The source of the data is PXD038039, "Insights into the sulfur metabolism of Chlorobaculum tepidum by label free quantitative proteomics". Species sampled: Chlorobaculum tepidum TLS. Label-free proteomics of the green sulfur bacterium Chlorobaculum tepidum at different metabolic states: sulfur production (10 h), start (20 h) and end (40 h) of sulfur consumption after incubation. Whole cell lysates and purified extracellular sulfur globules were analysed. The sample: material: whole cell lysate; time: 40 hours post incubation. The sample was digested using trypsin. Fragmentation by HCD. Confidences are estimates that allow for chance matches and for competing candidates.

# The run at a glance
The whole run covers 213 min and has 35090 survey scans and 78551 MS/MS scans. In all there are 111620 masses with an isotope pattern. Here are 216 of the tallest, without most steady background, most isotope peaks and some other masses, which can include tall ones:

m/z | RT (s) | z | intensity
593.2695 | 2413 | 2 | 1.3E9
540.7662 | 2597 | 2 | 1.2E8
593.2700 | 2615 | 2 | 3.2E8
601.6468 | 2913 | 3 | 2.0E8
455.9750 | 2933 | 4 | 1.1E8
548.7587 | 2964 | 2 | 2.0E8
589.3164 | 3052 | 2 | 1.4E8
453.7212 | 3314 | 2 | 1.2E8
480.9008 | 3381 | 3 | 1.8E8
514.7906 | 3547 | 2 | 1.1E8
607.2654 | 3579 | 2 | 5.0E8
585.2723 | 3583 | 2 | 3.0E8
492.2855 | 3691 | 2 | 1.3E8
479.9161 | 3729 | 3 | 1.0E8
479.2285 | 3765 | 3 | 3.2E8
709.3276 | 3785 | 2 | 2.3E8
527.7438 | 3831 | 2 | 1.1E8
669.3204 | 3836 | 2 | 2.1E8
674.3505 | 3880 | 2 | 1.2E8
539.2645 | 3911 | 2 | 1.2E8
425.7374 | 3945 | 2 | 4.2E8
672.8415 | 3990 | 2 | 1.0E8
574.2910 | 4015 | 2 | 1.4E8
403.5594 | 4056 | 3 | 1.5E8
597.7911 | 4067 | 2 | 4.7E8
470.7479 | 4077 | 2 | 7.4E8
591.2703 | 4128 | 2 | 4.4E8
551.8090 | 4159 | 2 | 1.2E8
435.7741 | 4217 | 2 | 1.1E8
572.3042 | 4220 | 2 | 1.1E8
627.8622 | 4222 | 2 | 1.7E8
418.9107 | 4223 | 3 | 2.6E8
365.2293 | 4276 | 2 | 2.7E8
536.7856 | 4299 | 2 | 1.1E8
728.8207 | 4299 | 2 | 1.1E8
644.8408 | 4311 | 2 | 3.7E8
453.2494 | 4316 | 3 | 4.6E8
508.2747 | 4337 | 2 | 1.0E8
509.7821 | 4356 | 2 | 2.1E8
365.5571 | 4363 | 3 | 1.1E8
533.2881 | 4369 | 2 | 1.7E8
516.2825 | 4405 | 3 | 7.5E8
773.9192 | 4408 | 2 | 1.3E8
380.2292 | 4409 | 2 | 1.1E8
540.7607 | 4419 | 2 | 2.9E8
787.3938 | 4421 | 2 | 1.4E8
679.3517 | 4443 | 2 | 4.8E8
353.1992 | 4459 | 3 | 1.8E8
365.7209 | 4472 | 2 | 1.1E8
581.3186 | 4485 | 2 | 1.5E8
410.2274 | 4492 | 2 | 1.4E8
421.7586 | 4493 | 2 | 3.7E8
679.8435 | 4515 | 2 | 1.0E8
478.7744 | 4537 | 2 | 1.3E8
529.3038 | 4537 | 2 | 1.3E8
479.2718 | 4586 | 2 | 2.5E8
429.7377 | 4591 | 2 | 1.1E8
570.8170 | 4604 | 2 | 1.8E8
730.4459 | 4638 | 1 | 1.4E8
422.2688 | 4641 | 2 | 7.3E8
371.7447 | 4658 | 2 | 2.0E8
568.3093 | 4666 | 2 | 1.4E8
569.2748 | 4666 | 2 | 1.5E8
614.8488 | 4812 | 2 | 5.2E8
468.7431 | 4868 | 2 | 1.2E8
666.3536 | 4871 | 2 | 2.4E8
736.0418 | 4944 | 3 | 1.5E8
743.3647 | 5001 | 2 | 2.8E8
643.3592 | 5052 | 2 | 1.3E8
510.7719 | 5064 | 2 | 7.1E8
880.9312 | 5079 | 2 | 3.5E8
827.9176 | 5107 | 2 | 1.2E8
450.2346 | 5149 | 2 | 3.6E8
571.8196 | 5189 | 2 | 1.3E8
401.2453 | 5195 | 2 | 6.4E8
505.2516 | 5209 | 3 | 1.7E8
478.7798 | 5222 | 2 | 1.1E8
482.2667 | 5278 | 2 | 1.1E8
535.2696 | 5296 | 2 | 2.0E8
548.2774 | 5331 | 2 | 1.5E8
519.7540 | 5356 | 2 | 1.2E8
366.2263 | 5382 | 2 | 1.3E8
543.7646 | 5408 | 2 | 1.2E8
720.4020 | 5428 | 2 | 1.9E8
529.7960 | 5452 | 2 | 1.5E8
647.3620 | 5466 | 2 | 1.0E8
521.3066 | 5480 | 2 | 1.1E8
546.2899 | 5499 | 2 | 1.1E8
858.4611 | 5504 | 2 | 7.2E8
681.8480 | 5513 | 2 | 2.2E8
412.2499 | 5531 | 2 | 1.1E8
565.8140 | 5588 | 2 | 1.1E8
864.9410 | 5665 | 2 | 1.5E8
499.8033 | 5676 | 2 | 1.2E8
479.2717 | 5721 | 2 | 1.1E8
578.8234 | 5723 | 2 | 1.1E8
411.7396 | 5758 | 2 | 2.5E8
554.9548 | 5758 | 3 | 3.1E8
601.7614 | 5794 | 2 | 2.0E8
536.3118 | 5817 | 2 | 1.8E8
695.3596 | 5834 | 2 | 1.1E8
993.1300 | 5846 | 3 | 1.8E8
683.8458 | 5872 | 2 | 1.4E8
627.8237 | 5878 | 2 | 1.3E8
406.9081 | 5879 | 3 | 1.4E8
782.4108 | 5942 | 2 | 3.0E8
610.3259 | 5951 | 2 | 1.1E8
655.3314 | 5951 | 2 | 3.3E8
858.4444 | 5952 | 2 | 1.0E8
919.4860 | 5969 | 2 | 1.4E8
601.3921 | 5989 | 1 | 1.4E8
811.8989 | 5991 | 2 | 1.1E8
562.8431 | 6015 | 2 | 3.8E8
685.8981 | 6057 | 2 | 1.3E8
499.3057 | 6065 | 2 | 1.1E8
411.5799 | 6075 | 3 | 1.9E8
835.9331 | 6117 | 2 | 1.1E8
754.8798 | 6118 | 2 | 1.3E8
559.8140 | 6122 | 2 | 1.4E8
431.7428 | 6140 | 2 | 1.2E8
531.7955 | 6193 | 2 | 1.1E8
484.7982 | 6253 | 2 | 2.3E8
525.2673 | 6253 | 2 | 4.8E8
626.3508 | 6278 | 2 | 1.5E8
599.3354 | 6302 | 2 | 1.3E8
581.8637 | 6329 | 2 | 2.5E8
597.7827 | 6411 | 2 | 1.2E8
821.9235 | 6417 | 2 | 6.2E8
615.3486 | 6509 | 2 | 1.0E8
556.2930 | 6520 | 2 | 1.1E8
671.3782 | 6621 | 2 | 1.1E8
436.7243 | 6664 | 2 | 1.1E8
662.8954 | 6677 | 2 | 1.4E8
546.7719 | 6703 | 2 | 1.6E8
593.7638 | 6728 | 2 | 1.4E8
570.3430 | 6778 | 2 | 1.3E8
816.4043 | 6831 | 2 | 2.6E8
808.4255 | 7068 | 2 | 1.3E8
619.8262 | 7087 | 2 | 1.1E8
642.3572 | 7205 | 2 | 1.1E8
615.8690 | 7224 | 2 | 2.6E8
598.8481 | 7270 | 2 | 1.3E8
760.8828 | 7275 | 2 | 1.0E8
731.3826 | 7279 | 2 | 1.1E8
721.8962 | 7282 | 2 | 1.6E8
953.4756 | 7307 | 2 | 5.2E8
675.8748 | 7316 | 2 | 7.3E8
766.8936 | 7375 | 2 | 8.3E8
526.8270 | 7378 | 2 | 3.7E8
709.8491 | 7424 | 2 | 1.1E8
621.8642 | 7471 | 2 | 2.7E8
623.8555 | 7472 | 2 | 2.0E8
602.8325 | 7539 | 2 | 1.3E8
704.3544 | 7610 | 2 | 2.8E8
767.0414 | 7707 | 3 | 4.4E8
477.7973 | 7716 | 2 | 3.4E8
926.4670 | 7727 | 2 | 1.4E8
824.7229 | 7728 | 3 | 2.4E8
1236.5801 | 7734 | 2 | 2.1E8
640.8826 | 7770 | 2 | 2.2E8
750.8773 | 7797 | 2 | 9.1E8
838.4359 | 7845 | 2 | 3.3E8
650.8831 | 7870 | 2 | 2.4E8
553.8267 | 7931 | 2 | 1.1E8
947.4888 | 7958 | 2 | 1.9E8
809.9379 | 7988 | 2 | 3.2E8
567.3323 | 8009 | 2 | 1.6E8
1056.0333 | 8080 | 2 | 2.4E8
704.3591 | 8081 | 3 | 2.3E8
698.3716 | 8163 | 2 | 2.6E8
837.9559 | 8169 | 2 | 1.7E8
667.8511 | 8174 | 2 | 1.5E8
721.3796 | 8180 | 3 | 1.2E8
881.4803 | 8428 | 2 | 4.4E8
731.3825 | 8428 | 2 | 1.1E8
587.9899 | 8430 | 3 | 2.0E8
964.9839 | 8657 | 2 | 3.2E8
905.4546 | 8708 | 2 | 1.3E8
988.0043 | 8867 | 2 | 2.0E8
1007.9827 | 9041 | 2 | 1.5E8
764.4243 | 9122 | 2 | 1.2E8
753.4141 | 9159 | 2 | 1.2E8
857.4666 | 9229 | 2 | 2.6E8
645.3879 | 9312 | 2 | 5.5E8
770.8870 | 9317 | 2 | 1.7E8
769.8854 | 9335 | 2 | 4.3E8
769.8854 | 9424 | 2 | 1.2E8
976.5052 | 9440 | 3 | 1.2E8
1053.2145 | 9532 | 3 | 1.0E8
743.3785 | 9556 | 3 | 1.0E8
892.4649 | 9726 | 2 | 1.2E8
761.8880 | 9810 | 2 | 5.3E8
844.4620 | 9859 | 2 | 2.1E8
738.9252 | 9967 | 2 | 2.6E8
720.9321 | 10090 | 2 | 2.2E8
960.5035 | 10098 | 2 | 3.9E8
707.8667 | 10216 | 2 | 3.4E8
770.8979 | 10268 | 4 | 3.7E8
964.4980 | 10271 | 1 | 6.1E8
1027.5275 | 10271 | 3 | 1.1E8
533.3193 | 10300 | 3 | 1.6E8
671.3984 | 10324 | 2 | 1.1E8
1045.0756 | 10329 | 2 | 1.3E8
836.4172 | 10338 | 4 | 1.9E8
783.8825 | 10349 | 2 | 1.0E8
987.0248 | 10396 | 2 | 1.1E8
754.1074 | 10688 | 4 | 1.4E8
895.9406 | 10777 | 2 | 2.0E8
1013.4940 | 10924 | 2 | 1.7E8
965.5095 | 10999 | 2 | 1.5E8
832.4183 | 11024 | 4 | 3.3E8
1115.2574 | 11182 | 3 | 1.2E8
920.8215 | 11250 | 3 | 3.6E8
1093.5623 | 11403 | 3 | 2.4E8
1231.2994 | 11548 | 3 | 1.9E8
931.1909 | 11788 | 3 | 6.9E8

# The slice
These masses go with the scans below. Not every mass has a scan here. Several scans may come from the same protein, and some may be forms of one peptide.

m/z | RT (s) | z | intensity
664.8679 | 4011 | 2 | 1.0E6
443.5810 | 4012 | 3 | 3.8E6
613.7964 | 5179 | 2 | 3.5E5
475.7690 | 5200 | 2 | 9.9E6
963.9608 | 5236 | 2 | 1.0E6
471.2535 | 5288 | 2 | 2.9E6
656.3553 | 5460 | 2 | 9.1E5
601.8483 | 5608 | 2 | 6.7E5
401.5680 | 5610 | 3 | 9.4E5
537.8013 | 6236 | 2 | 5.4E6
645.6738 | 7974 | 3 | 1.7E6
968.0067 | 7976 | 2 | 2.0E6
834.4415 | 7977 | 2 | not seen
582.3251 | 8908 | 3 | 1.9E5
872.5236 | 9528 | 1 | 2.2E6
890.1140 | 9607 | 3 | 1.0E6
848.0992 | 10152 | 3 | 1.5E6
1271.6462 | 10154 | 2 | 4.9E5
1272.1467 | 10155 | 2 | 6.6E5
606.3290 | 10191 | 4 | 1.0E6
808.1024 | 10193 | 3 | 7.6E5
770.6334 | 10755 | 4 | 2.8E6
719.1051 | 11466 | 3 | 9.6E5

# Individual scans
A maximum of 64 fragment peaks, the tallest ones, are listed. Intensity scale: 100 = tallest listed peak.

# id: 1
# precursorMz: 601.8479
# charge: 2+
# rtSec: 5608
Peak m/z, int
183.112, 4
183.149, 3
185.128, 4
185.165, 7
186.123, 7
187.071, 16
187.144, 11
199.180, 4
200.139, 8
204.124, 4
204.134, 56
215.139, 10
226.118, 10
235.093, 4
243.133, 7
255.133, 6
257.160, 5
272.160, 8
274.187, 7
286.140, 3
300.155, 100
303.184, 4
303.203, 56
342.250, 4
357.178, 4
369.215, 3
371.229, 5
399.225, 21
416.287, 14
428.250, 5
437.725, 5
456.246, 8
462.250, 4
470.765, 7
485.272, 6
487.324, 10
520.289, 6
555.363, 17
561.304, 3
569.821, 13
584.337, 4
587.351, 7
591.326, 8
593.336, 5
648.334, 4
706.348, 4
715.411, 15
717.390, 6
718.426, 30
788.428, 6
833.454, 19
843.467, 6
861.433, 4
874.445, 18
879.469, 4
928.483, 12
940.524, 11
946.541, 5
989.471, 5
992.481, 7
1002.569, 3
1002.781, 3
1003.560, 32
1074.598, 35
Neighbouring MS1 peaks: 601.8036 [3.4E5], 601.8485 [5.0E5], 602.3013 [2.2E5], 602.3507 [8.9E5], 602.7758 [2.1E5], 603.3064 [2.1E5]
Leading candidate: KAGLDYPIAVR
Confidence: almost certain
Source protein: 4-hydroxy-3-methylbut-2-en-1-yl diphosphate synthase (flavodoxin) (ispG, Q8KG23)
Assigned peaks: 183.112 (b_2-NH3), 200.139 (b_2), 257.160 (b_3), 274.187 (y_2), 286.140 (int GLD), 357.178 (int AGLD), 456.246 (b_9-H2O++), 485.272 (b_5), 555.363 (y_5), 593.336 (precursor-NH3++), 648.334 (b_6), 718.426 (y_6), 833.454 (y_7), 946.541 (y_8), 1003.560 (y_9), 1074.598 (y_10)

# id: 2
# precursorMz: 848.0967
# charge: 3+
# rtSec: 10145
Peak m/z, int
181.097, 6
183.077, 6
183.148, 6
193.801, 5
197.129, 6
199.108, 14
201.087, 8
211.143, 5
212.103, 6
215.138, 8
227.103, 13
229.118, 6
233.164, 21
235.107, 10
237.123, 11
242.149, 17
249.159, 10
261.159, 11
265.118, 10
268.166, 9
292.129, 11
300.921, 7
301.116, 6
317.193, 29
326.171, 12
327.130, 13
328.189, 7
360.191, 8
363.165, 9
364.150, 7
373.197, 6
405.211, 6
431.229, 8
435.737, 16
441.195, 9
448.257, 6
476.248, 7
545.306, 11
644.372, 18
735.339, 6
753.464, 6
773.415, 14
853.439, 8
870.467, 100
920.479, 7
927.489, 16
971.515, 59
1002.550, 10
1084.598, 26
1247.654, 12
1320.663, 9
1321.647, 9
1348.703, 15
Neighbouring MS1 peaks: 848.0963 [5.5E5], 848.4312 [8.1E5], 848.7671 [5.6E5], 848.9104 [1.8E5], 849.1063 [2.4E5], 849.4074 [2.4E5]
Leading candidate: GALYAYAEANGITYITPEVLDAAR
Confidence: almost certain
Source protein: Protochlorophyllide oxidoreductase (CT1483, Q8KCD9)
Assigned peaks: 181.097 (int TP-H2O), 183.077 (int AE-H2O), 197.129 (int IT-H2O), 199.108 (int TP), 201.087 (int AE), 215.138 (int IT), 227.103 (int PE), 229.118 (int EV), 235.107 (int YA), 237.123 (int TY-CO), 242.149 (b_3), 265.118 (int TY), 317.193 (y_3), 326.171 (int PEV), 328.189 (int VLD), 364.150 (int YAE), 405.211 (b_4), 435.737 (y_8++), 448.257 (a_5), 476.248 (b_5), 545.306 (y_5), 644.372 (y_6), 773.415 (y_7), 853.439 (y_8-NH3), 870.467 (y_8), 971.515 (y_9), 1084.598 (y_10), 1247.654 (y_11), 1348.703 (y_12)

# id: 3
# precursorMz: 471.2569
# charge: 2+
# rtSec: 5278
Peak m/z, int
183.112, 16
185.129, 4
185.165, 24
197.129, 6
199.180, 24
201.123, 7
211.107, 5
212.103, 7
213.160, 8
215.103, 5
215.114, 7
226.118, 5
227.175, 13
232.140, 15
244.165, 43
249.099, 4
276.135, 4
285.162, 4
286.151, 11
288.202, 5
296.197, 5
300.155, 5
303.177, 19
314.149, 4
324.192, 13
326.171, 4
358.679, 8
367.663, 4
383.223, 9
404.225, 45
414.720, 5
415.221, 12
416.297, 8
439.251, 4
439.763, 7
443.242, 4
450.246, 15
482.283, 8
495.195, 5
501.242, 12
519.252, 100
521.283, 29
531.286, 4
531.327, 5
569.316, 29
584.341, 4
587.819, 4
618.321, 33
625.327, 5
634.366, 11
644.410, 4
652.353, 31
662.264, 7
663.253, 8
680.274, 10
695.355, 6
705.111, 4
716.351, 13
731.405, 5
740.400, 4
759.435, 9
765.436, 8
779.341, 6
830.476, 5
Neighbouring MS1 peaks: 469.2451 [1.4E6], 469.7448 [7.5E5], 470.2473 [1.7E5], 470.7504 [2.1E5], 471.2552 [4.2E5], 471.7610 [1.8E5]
Leading candidate: (-17.03)-QVLVDTAGR
Confidence: almost certain
Source protein: Large ribosomal subunit protein bL31 (rpmE, Q8KC50)
Assigned peaks: 183.112 (a_2), 211.107 (b_2), 215.114 (y_2-NH3), 232.140 (y_2), 286.151 (y_3-NH3), 296.197 (a_3), 303.177 (y_3), 324.192 (b_3), 404.225 (y_4), 501.242 (y_5-H2O), 519.252 (y_5), 618.321 (y_6), 731.405 (y_7), 830.476 (y_8)
Further peaks fit a co-eluting peptide: QHNDANVLAFGAR (3+, m/z 471.57): 450.246 (y_4), 495.195 (b_4), 521.283 (y_5), 634.366 (y_6), 680.274 (b_6), 779.341 (b_7)

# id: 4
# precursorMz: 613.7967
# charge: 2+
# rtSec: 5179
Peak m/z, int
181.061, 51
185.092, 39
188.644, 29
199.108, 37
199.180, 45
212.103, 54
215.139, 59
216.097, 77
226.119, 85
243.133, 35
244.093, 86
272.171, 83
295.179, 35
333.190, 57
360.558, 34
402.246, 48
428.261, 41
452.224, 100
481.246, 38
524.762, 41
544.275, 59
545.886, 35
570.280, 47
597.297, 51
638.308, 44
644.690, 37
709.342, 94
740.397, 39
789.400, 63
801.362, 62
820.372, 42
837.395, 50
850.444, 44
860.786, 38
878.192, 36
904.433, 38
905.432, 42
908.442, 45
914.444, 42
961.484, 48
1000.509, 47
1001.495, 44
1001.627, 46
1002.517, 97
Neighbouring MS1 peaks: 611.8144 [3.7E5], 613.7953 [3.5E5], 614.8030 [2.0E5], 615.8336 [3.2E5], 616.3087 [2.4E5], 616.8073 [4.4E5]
Leading candidate: SPQLM(+15.99)TGYWK
Confidence: more likely than not
Source protein: Long-chain-fatty-acid--CoA ligase (fadD, Q8KGC2), if the peptide is right
Assigned peaks: 185.092 (b_2), 333.190 (y_2), 570.280 (y_9++), 801.362 (y_6), 850.444 (y_7-CH4SO), 914.444 (y_7)
Further peaks fit a co-eluting peptide: NEGVSPAGSHKPNTAVAQAWYNR (4+, m/z 614.30): 244.093 (b_2), 452.224 (y_3), 638.308 (y_4), 709.342 (y_5), 837.395 (y_6), 908.442 (y_7)

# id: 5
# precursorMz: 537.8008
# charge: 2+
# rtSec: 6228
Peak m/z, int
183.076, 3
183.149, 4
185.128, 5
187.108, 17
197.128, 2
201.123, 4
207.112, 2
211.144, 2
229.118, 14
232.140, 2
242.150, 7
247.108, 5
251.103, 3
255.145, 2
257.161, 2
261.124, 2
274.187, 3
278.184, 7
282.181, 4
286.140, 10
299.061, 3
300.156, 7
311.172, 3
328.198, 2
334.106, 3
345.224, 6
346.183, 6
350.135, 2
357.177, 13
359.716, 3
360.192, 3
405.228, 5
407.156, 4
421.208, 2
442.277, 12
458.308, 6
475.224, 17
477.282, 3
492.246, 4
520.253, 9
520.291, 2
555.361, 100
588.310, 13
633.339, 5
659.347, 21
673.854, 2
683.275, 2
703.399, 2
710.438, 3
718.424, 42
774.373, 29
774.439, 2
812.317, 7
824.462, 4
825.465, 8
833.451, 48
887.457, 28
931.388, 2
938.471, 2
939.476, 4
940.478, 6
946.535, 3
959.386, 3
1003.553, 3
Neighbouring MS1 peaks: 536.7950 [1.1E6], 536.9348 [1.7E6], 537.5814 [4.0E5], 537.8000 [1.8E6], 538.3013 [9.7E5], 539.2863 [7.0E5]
Compared with scan 1, this peptide measures about 128.09 Da lighter. Recurring here: scan 1's y_2, y_5, y_6, y_7, y_8 and y_9. Shifted by that mass: scan 1's b_5 to 357.177 (b_4 here).
Leading candidate: AGLDYPIAVR
Confidence: almost certain
Source protein: 4-hydroxy-3-methylbut-2-en-1-yl diphosphate synthase (flavodoxin) (ispG, Q8KG23)
Assigned peaks: 183.149 (int PI-CO), 185.128 (int IA), 201.123 (int LD-CO), 211.144 (int PI), 229.118 (int LD), 242.150 (b_3), 257.161 (y_2-NH3), 261.124 (int YP), 274.187 (y_2), 278.184 (y_5++), 282.181 (int PIA), 286.140 (int GLD), 328.198 (y_3-NH3), 345.224 (y_3), 357.177 (b_4), 359.716 (y_6++), 458.308 (y_4), 555.361 (y_5), 718.424 (y_6), 833.451 (y_7), 946.535 (y_8), 1003.553 (y_9)

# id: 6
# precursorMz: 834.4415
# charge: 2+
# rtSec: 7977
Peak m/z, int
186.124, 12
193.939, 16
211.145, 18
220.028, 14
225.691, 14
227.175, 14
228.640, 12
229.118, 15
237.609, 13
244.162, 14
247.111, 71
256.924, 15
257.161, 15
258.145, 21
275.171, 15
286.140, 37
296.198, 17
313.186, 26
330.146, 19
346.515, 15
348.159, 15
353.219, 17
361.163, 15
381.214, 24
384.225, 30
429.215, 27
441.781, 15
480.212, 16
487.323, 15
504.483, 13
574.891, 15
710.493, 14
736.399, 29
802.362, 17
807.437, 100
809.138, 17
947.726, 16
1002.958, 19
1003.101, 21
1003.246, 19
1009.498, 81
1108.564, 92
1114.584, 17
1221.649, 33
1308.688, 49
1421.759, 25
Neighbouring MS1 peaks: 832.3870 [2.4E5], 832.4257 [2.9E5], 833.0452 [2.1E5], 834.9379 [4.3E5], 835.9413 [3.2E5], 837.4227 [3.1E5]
Leading candidate: VM(+15.99)LSIVSDAPLYSTR
Confidence: highly likely
Source protein: 4-hydroxy-3-methylbut-2-en-1-yl diphosphate synthase (flavodoxin) (ispG, Q8KG23)
Assigned peaks: 211.145 (int PL), 247.111 (b_2), 296.198 (b_3-CH4SO), 330.146 (int M(+15.99)LS-H2O), 348.159 (int M(+15.99)LS), 429.215 (b_4-H2O), 736.399 (y_6), 807.437 (y_7), 1009.498 (y_9), 1108.564 (y_10), 1221.649 (y_11), 1308.688 (y_12), 1421.759 (y_13)

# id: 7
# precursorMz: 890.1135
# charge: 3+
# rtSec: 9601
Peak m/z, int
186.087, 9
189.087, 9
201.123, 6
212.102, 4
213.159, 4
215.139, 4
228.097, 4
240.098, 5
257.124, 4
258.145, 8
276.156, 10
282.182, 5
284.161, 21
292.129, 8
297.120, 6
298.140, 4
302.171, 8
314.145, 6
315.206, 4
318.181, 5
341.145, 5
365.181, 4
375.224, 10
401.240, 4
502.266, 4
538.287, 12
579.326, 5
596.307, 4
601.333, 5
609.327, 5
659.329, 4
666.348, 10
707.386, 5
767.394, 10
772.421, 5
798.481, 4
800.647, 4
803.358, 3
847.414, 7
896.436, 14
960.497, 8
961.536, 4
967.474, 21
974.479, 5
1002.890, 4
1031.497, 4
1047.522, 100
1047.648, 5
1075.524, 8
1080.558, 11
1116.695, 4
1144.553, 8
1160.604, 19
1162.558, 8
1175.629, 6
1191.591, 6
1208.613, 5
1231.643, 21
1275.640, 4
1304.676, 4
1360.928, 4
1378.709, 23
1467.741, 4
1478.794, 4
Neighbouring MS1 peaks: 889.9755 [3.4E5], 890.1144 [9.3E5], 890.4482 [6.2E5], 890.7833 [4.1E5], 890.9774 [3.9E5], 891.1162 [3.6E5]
Leading candidate: STGGSTDKLIDSIGQQLAETGAYVEK
Confidence: almost certain
Source protein: Protochlorophyllide oxidoreductase (CT1483, Q8KCD9)
Assigned peaks: 189.087 (b_2), 228.097 (b_3-H2O), 258.145 (y_2-H2O), 276.156 (y_2), 292.129 (int GAY), 314.145 (int GQQ), 375.224 (y_3), 538.287 (y_4), 609.327 (y_5), 666.348 (y_6), 767.394 (y_7), 847.414 (b_9), 896.436 (y_8), 960.497 (b_10), 967.474 (y_9), 1075.524 (b_11), 1080.558 (y_10), 1144.553 (b_12-H2O), 1162.558 (b_12), 1191.591 (y_11-NH3), 1208.613 (y_11), 1275.640 (b_13)
Further peaks fit a co-eluting peptide: TSIVFALPNEQGSLFR (2+, m/z 889.97): 302.171 (b_3), 401.240 (b_4), 579.326 (y_5), 707.386 (y_6), 1047.522 (y_9), 1160.604 (y_10), 1231.643 (y_11), 1378.709 (y_12)

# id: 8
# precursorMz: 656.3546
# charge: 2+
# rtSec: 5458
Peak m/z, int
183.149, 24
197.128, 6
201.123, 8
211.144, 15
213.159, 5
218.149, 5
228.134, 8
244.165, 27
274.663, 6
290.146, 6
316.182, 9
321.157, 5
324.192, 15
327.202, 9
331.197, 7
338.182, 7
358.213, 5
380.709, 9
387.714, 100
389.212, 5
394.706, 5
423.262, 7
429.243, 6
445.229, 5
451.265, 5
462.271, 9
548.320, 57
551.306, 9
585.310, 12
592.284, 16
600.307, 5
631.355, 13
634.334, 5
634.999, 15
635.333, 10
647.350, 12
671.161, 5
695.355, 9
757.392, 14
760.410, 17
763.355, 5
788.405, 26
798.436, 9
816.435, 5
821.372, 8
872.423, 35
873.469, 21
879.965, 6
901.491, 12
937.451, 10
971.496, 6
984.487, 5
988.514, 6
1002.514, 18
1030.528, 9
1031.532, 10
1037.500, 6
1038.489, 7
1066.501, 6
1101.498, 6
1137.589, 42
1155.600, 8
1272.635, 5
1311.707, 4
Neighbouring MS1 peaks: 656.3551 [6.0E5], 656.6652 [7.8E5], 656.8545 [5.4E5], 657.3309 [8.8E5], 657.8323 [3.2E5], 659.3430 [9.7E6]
Leading candidate: (-17.03)-QVLVDTAGRVDR
Confidence: almost certain
Source protein: Large ribosomal subunit protein bL31 (rpmE, Q8KC50)
Assigned peaks: 290.146 (y_2), 324.192 (b_3), 387.714 (y_7++), 389.212 (y_3), 423.262 (b_4), 445.229 (y_8++), 551.306 (y_10++), 585.310 (y_5-NH3), 647.350 (precursor-H2O++), 757.392 (y_7-NH3), 872.423 (y_8-NH3), 971.496 (y_9-NH3), 988.514 (y_9), 1137.589 (b_11), 1311.707 (precursor)
Further peaks fit a co-eluting peptide: SGYQRPVIEGGQM(+15.99)PIYR (3+, m/z 656.33): 338.182 (y_2), 451.265 (y_3), 548.320 (y_4), 592.284 (b_5), 695.355 (y_5), 788.405 (b_7), 901.491 (b_8), 937.451 (y_8), 1030.528 (b_9), 1066.501 (y_9), 1272.635 (b_12)

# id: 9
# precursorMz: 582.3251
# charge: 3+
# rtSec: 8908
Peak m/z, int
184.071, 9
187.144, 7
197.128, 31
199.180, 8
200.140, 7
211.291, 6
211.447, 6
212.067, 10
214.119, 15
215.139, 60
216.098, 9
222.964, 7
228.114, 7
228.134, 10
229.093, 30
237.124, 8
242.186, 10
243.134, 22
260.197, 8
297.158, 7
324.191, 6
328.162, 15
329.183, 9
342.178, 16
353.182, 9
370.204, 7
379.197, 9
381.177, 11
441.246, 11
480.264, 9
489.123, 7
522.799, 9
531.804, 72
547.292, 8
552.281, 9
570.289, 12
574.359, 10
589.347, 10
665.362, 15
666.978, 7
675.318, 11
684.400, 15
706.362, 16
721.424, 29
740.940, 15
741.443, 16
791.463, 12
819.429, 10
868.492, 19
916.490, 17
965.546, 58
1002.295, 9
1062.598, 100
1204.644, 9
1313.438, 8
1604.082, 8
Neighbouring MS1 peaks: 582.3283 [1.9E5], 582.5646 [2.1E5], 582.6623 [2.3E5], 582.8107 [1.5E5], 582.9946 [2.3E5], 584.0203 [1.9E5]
Leading candidate: ELVNNLPPFFADKIK
Confidence: almost certain
Source protein: Protochlorophyllide oxidoreductase (CT1483, Q8KCD9)
Assigned peaks: 200.140 (int NL-CO), 214.119 (int VN), 215.139 (a_2), 228.134 (int NL), 229.093 (int NN), 242.186 (y_2-H2O), 243.134 (b_2), 260.197 (y_2), 324.191 (b_3-H2O), 328.162 (int VNN), 342.178 (int NNL), 441.246 (int LVNN), 522.799 (y_9-H2O++), 531.804 (y_9++), 552.281 (b_5-H2O), 570.289 (b_5), 574.359 (y_5), 665.362 (b_6-H2O), 675.318 (int PPFFAD), 721.424 (y_6), 868.492 (y_7), 965.546 (y_8), 1062.598 (y_9)

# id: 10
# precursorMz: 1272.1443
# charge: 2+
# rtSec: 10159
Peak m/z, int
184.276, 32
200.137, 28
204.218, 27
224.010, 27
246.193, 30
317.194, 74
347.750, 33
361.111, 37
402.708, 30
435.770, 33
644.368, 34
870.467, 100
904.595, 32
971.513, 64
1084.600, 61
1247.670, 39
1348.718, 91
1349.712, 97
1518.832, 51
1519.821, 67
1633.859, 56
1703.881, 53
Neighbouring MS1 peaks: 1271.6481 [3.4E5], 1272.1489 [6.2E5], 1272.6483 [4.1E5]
Leading candidate: GALYAYAEANGITYITPEVLDAAR isolated at M+1
Confidence: more likely than not
Alternatives: GALYAYAEAN(+0.98)GITYITPEVLDAAR, less likely
Source protein: Protochlorophyllide oxidoreductase (CT1483, Q8KCD9)
Assigned peaks, assuming the first: 317.194 (y_3), 644.368 (y_6), 870.467 (y_8), 971.513 (y_9), 1084.600 (y_10), 1247.670 (y_11), 1348.718 (y_12), 1349.712 (y_12 isotope), 1518.832 (y_14), 1703.881 (y_16)

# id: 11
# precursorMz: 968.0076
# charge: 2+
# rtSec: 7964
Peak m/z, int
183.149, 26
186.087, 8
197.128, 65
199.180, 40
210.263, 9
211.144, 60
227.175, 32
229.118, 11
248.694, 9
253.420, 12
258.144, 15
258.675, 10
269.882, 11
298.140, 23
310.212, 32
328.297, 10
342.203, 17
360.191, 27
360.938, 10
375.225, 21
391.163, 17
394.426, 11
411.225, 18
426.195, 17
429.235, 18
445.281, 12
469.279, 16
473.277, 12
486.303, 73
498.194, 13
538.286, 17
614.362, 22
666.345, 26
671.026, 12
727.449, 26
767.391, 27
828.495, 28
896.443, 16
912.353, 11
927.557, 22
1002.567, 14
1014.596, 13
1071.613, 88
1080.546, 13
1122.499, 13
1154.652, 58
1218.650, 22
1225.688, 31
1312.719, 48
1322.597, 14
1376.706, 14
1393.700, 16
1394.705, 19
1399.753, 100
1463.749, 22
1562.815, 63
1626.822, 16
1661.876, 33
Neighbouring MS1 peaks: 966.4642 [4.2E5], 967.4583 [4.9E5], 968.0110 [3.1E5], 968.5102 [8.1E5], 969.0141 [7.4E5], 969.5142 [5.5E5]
Against scan 7, this peptide measures about 733.32 Da lighter. The peaks in common include that scan's y_3, y_4, y_6, y_7, y_8 and y_10. Moved by the same mass: that scan's b_10 to 227.175 (b_2 here), b_11 to 342.203 (b_3 here), b_12 to 429.235 (b_4 here).
Leading candidate: LIDSIGQQLAETGAYVEK
Confidence: almost certain
Source protein: Protochlorophyllide oxidoreductase (CT1483, Q8KCD9)
Assigned peaks: 199.180 (a_2), 227.175 (b_2), 258.144 (y_2-H2O), 342.203 (b_3), 375.225 (y_3), 411.225 (b_4-H2O), 429.235 (b_4), 538.286 (y_4), 666.345 (y_6), 767.391 (y_7), 896.443 (y_8), 1080.546 (y_10), 1393.700 (y_13), 1394.705 (y_13 isotope)
Further peaks fit a co-eluting peptide: IPVYSSAM(+15.99)GSVTLQPTLR (2+, m/z 968.51): 211.144 (b_2), 310.212 (b_3), 473.277 (b_4), 486.303 (y_4), 614.362 (y_5), 727.449 (y_6), 828.495 (y_7), 927.557 (y_8), 1014.596 (y_9), 1071.613 (y_10), 1218.650 (y_11), 1463.749 (y_14), 1626.822 (y_15)

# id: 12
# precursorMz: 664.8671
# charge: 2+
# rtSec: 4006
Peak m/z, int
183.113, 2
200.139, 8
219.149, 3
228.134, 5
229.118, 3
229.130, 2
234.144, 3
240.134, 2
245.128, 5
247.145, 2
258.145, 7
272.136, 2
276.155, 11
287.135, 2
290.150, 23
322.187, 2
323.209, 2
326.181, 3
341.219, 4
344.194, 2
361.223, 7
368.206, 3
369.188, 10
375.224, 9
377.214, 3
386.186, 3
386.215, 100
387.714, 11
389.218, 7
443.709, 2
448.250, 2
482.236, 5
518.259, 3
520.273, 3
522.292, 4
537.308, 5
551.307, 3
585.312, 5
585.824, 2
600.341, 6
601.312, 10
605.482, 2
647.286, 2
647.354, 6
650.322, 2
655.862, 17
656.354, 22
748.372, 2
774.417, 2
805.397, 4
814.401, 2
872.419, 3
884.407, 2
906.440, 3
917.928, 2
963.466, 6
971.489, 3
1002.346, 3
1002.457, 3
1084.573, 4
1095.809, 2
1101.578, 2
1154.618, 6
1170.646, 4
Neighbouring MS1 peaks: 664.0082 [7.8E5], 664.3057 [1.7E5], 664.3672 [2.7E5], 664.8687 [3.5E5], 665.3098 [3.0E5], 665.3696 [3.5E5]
Compared with scan 8, this peptide measures about 17.03 Da heavier. Shared peaks include that scan's y_2, y_3, y_7++ and y_10++. Shifted by that mass: scan 8's b_3 to 341.219, b_11 to 1154.618.
Leading candidate: QVLVDTAGRVDR
Confidence: almost certain
Source protein: Large ribosomal subunit protein bL31 (rpmE, Q8KC50)
Assigned peaks: 200.139 (a_2), 228.134 (b_2), 272.136 (y_2-H2O), 290.150 (y_2), 323.209 (b_3-H2O), 341.219 (b_3), 386.215 (int TAGR), 387.714 (y_7++), 389.218 (y_3), 537.308 (b_5-H2O), 551.307 (y_10++), 585.312 (y_5-NH3), 655.862 (precursor-H2O++), 656.354 (b_6), 774.417 (y_7), 872.419 (y_8-NH3), 971.489 (y_9-NH3), 1084.573 (y_10-NH3), 1154.618 (b_11)

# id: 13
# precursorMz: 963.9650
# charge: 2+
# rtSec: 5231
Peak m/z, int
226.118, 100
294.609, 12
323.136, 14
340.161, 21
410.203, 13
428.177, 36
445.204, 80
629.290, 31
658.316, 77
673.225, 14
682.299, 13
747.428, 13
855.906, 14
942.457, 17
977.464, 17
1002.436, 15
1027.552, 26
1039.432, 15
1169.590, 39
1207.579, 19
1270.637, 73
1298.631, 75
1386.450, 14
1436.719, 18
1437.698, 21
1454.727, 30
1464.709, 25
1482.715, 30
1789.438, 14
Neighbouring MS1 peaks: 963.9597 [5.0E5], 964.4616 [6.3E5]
Leading candidate: RLESGDLGNLNEPSPQNS
Confidence: highly likely
Source protein: Ribonuclease 3 (rnc, Q8KAN7)
Assigned peaks: 226.118 (int PQ), 340.161 (int PQN), 410.203 (int PSPQ), 428.177 (y_4-NH3), 445.204 (y_4), 629.290 (y_6), 658.316 (b_6), 942.457 (b_9), 1169.590 (b_11), 1270.637 (a_12), 1298.631 (b_12), 1454.727 (a_14), 1464.709 (b_14-H2O), 1482.715 (b_14)

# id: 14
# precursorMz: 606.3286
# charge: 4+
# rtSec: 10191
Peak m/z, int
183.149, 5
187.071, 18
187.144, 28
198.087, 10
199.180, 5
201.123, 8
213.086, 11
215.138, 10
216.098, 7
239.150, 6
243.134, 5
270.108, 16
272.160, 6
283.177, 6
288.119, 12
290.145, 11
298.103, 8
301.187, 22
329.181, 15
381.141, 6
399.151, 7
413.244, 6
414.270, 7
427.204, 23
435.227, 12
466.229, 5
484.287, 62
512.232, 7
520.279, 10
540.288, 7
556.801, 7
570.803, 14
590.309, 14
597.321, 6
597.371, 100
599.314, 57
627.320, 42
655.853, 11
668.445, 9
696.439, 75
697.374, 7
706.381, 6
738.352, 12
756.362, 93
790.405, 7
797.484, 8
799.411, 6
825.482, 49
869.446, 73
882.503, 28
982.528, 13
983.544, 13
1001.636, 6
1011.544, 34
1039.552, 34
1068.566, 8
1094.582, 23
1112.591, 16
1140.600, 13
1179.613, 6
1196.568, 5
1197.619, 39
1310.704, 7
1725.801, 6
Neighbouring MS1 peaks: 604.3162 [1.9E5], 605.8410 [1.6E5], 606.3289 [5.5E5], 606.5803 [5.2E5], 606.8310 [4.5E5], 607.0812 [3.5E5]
Leading candidate: VRLDIVEGETLGTGLIESLHDR
Confidence: almost certain
Source protein: 4-hydroxy-3-methylbut-2-en-1-yl diphosphate synthase (flavodoxin) (ispG, Q8KG23)
Assigned peaks: 187.071 (int EG), 187.144 (int TL-CO), 198.087 (int GTG-H2O), 201.123 (int SL), 215.138 (int TL), 216.098 (int GTG), 239.150 (b_2-NH3), 243.134 (int IE), 270.108 (int GET-H2O), 272.160 (int TLG), 288.119 (int GET), 290.145 (y_2), 329.181 (int LGTG), 413.244 (b_7++), 427.204 (y_3), 435.227 (y_7++), 484.287 (b_4), 520.279 (y_9++), 540.288 (y_4), 556.801 (b_10++), 570.803 (y_10++), 590.309 (y_11-H2O++), 597.371 (b_5), 599.314 (y_11++), 627.320 (y_5), 655.853 (y_12++), 668.445 (a_6), 696.439 (b_6), 697.374 (y_13-H2O++), 706.381 (y_13++), 738.352 (y_6-H2O), 756.362 (y_6), 790.405 (y_15-H2O++), 797.484 (a_7), 799.411 (y_15++), 825.482 (b_7), 869.446 (y_7), 882.503 (b_8), 982.528 (y_8), 983.544 (a_9), 1011.544 (b_9), 1039.552 (y_9), 1094.582 (b_10-H2O), 1112.591 (b_10), 1140.600 (y_10), 1179.613 (y_11-H2O), 1197.619 (y_11), 1310.704 (y_12)

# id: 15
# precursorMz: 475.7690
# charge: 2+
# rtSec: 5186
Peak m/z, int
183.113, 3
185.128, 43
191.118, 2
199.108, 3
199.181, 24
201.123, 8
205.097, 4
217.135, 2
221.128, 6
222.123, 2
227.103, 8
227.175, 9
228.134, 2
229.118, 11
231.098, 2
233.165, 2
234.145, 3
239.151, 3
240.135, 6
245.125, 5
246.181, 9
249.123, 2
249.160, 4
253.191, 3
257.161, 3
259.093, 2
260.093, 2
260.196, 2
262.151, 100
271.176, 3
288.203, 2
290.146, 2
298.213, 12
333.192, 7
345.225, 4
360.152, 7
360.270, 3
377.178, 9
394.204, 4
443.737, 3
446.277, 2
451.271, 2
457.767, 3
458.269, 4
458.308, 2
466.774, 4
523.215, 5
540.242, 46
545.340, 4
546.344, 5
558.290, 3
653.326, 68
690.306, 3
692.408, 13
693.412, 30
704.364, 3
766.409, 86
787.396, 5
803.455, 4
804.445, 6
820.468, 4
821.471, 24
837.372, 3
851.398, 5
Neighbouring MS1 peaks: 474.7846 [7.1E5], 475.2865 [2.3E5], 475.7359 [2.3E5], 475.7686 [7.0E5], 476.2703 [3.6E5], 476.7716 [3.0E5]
Leading candidate: AIILYDSR
Confidence: almost certain
Source protein: Protochlorophyllide oxidoreductase (CT1483, Q8KCD9)
Assigned peaks: 185.128 (b_2), 199.181 (int II-CO), 227.175 (int II), 245.125 (y_2-NH3), 262.151 (y_2), 298.213 (b_3), 360.152 (y_3-NH3), 377.178 (y_3), 523.215 (y_4-NH3), 540.242 (y_4), 653.326 (y_5), 766.409 (y_6)
Further peaks fit a co-eluting peptide: KQFSLGIR (2+, m/z 474.78): 257.161 (b_2), 288.203 (y_2), 345.225 (y_3), 458.308 (y_4), 545.340 (y_5), 692.408 (y_6), 820.468 (y_7)

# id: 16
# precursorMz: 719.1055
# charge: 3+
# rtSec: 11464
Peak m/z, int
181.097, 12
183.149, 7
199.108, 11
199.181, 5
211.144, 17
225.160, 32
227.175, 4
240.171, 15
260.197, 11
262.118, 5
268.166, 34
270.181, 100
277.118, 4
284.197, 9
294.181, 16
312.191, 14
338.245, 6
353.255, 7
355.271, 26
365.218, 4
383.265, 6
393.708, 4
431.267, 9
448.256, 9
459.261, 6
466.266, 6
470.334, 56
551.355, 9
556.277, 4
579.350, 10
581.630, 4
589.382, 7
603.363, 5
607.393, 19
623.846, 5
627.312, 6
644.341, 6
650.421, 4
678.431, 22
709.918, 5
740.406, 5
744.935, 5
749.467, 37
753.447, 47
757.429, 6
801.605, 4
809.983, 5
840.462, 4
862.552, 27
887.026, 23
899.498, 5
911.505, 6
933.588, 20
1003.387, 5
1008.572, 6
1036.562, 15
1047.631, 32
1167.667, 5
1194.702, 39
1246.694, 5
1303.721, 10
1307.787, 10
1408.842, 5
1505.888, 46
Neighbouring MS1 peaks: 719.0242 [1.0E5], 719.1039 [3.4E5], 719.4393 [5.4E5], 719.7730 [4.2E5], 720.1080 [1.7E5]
Leading candidate: VGLLPGIPTLFNALAAHPLLK
Confidence: almost certain
Source protein: Long-chain-fatty-acid--CoA ligase (fadD, Q8KGC2)
Assigned peaks: 181.097 (int PT-H2O), 183.149 (int LP-CO), 199.108 (int PT), 199.181 (int LL-CO), 211.144 (int LP), 227.175 (int LL), 260.197 (y_2), 262.118 (int FN), 268.166 (int LPG), 270.181 (b_3), 284.197 (int GLL), 294.181 (int IPT-H2O), 312.191 (int IPT), 355.271 (y_3-H2O), 365.218 (int PGIP), 383.265 (b_4), 459.261 (int PTLF), 466.266 (int PGIPT), 470.334 (y_4), 579.350 (int PGIPTL), 607.393 (y_5), 644.341 (int PTLFNA), 650.421 (b_7), 678.431 (y_6), 744.935 (y_14-NH3++), 749.467 (y_7), 753.447 (y_14++), 809.983 (y_15++), 862.552 (y_8), 887.026 (y_17++), 933.588 (y_9), 1047.631 (y_10), 1194.702 (y_11), 1307.787 (y_12), 1408.842 (y_13), 1505.888 (y_14)

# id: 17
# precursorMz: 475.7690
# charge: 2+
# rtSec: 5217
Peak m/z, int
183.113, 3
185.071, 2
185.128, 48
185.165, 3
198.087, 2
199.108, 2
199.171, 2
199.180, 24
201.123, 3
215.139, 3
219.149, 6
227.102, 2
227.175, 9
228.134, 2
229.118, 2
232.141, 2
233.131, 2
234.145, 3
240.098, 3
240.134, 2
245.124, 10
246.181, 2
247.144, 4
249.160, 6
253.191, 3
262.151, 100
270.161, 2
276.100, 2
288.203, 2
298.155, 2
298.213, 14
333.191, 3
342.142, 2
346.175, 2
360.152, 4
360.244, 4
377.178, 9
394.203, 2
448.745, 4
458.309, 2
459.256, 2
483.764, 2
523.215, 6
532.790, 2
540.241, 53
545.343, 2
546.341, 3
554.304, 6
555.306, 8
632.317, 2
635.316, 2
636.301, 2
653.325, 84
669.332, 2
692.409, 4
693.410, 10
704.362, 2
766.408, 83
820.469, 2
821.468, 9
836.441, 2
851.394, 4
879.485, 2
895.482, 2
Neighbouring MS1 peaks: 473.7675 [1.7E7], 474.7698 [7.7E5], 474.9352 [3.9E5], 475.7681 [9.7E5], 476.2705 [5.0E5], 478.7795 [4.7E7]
Same precursor as scan 15. The peaks in common include scan 15's b_2, b_3, y_2, y_3, y_4, y_5 and y_6.
Leading candidate: AIILYDSR
Confidence: almost certain
Source protein: Protochlorophyllide oxidoreductase (CT1483, Q8KCD9)
Assigned peaks: 185.128 (b_2), 199.180 (int II-CO), 227.175 (int II), 245.124 (y_2-NH3), 262.151 (y_2), 298.213 (b_3), 360.152 (y_3-NH3), 377.178 (y_3), 523.215 (y_4-NH3), 540.241 (y_4), 635.316 (y_5-H2O), 636.301 (y_5-NH3), 653.325 (y_5), 766.408 (y_6), 879.485 (y_7)
Further peaks fit a co-eluting peptide: KQFSLGIR (2+, m/z 474.78): 288.203 (y_2), 458.309 (y_4), 545.343 (y_5), 692.409 (y_6), 820.469 (y_7)

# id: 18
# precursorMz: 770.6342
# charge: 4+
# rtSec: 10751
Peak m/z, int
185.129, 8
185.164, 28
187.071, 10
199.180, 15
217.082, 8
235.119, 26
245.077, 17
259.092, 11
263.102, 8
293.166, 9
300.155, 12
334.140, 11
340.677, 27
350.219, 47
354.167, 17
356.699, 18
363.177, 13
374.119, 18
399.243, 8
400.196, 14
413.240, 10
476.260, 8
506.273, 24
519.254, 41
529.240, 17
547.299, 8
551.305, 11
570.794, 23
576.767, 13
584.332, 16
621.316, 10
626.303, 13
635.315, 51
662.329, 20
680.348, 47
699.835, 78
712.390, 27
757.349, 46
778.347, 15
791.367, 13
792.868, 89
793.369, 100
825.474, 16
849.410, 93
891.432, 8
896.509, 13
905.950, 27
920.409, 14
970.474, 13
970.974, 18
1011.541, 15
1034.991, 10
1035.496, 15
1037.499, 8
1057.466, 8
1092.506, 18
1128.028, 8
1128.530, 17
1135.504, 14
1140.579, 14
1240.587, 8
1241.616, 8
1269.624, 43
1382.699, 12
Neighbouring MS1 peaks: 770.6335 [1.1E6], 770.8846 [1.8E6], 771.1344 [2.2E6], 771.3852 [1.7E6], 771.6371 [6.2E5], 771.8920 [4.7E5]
Leading candidate: VIHPHQIADEEIIADFVDEIDEGYRR
Confidence: almost certain
Source protein: Protochlorophyllide oxidoreductase (CT1483, Q8KCD9)
Assigned peaks: 185.129 (int IA), 185.164 (a_2), 187.071 (int AD), 217.082 (int DE-CO), 235.119 (int HP), 245.077 (int DE), 259.092 (int EE), 263.102 (int DF), 300.155 (int IAD), 334.140 (int ADF), 340.677 (y_5++), 350.219 (b_3), 356.699 (b_6++), 363.177 (int PHQ), 374.119 (int DEE), 413.240 (b_7++), 476.260 (int PHQI), 506.273 (b_9++), 519.254 (y_8++), 547.299 (int PHQIA), 551.305 (y_4), 570.794 (b_10++), 576.767 (y_9++), 584.332 (b_5), 626.303 (y_10++), 635.315 (b_11++), 662.329 (int PHQIAD), 680.348 (y_5), 699.835 (y_11++), 712.390 (b_6), 757.349 (y_12++), 778.347 (y_6-NH3), 792.868 (y_13++), 793.369 (y_13++ isotope), 825.474 (b_7), 849.410 (y_14++), 891.432 (y_7-NH3), 896.509 (b_8), 905.950 (y_15++), 970.474 (y_16++), 970.974 (y_16++ isotope), 1011.541 (b_9), 1034.991 (y_17++), 1035.496 (y_17++ isotope), 1037.499 (y_8), 1092.506 (y_18++), 1128.028 (y_19++), 1128.530 (y_19++ isotope), 1135.504 (y_9-NH3), 1140.579 (b_10), 1269.624 (b_11), 1382.699 (b_12)

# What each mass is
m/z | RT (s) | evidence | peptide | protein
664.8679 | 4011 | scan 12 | QVLVDTAGRVDR | rpmE
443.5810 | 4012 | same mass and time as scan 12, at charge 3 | QVLVDTAGRVDR | rpmE
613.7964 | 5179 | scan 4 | SPQLM(+15.99)TGYWK (uncertain) | fadD, if the peptide is right
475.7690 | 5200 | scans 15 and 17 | AIILYDSR | Protochlorophyllide oxidoreductase (Q8KCD9)
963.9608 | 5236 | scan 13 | RLESGDLGNLNEPSPQNS | rnc
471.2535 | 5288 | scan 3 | (-17.03)-QVLVDTAGR | rpmE
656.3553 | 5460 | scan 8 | (-17.03)-QVLVDTAGRVDR | rpmE
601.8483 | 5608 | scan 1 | KAGLDYPIAVR | ispG
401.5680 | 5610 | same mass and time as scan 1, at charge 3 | KAGLDYPIAVR | ispG
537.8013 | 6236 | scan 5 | AGLDYPIAVR | ispG
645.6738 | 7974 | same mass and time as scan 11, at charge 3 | LIDSIGQQLAETGAYVEK | Protochlorophyllide oxidoreductase (Q8KCD9)
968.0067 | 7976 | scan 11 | LIDSIGQQLAETGAYVEK | Protochlorophyllide oxidoreductase (Q8KCD9)
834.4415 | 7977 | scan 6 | VM(+15.99)LSIVSDAPLYSTR | ispG
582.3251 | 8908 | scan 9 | ELVNNLPPFFADKIK | Protochlorophyllide oxidoreductase (Q8KCD9)
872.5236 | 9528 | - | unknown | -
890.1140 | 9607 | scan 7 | STGGSTDKLIDSIGQQLAETGAYVEK | Protochlorophyllide oxidoreductase (Q8KCD9)
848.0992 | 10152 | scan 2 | GALYAYAEANGITYITPEVLDAAR | Protochlorophyllide oxidoreductase (Q8KCD9)
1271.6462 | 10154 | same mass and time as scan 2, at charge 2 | GALYAYAEANGITYITPEVLDAAR | Protochlorophyllide oxidoreductase (Q8KCD9)
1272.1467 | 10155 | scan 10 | GALYAYAEANGITYITPEVLDAAR isolated at M+1 (uncertain) | Protochlorophyllide oxidoreductase (Q8KCD9)
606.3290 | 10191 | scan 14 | VRLDIVEGETLGTGLIESLHDR | ispG
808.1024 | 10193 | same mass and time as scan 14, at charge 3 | VRLDIVEGETLGTGLIESLHDR | ispG
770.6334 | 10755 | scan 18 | VIHPHQIADEEIIADFVDEIDEGYRR | Protochlorophyllide oxidoreductase (Q8KCD9)
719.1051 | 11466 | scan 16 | VGLLPGIPTLFNALAAHPLLK | fadD

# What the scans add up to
- Scans 1, 5, 6 and 14: 4 peptides of 4-hydroxy-3-methylbut-2-en-1-yl diphosphate synthase (flavodoxin) (ispG, Q8KG23). These scans cover residues 498-519, 556-570 and 578-588 of its 746 residues.
- Scans 2, 7, 9, 10, 11, 15, 17 and 18: 6 peptides of Protochlorophyllide oxidoreductase (CT1483, Q8KCD9). These scans cover residues 11-44, 130-155 and 176-214 of its 220 residues.
- Scans 3, 8 and 12: 2 peptides of Large ribosomal subunit protein bL31 (rpmE, Q8KC50). These scans cover residues 49-60 of its 75 residues.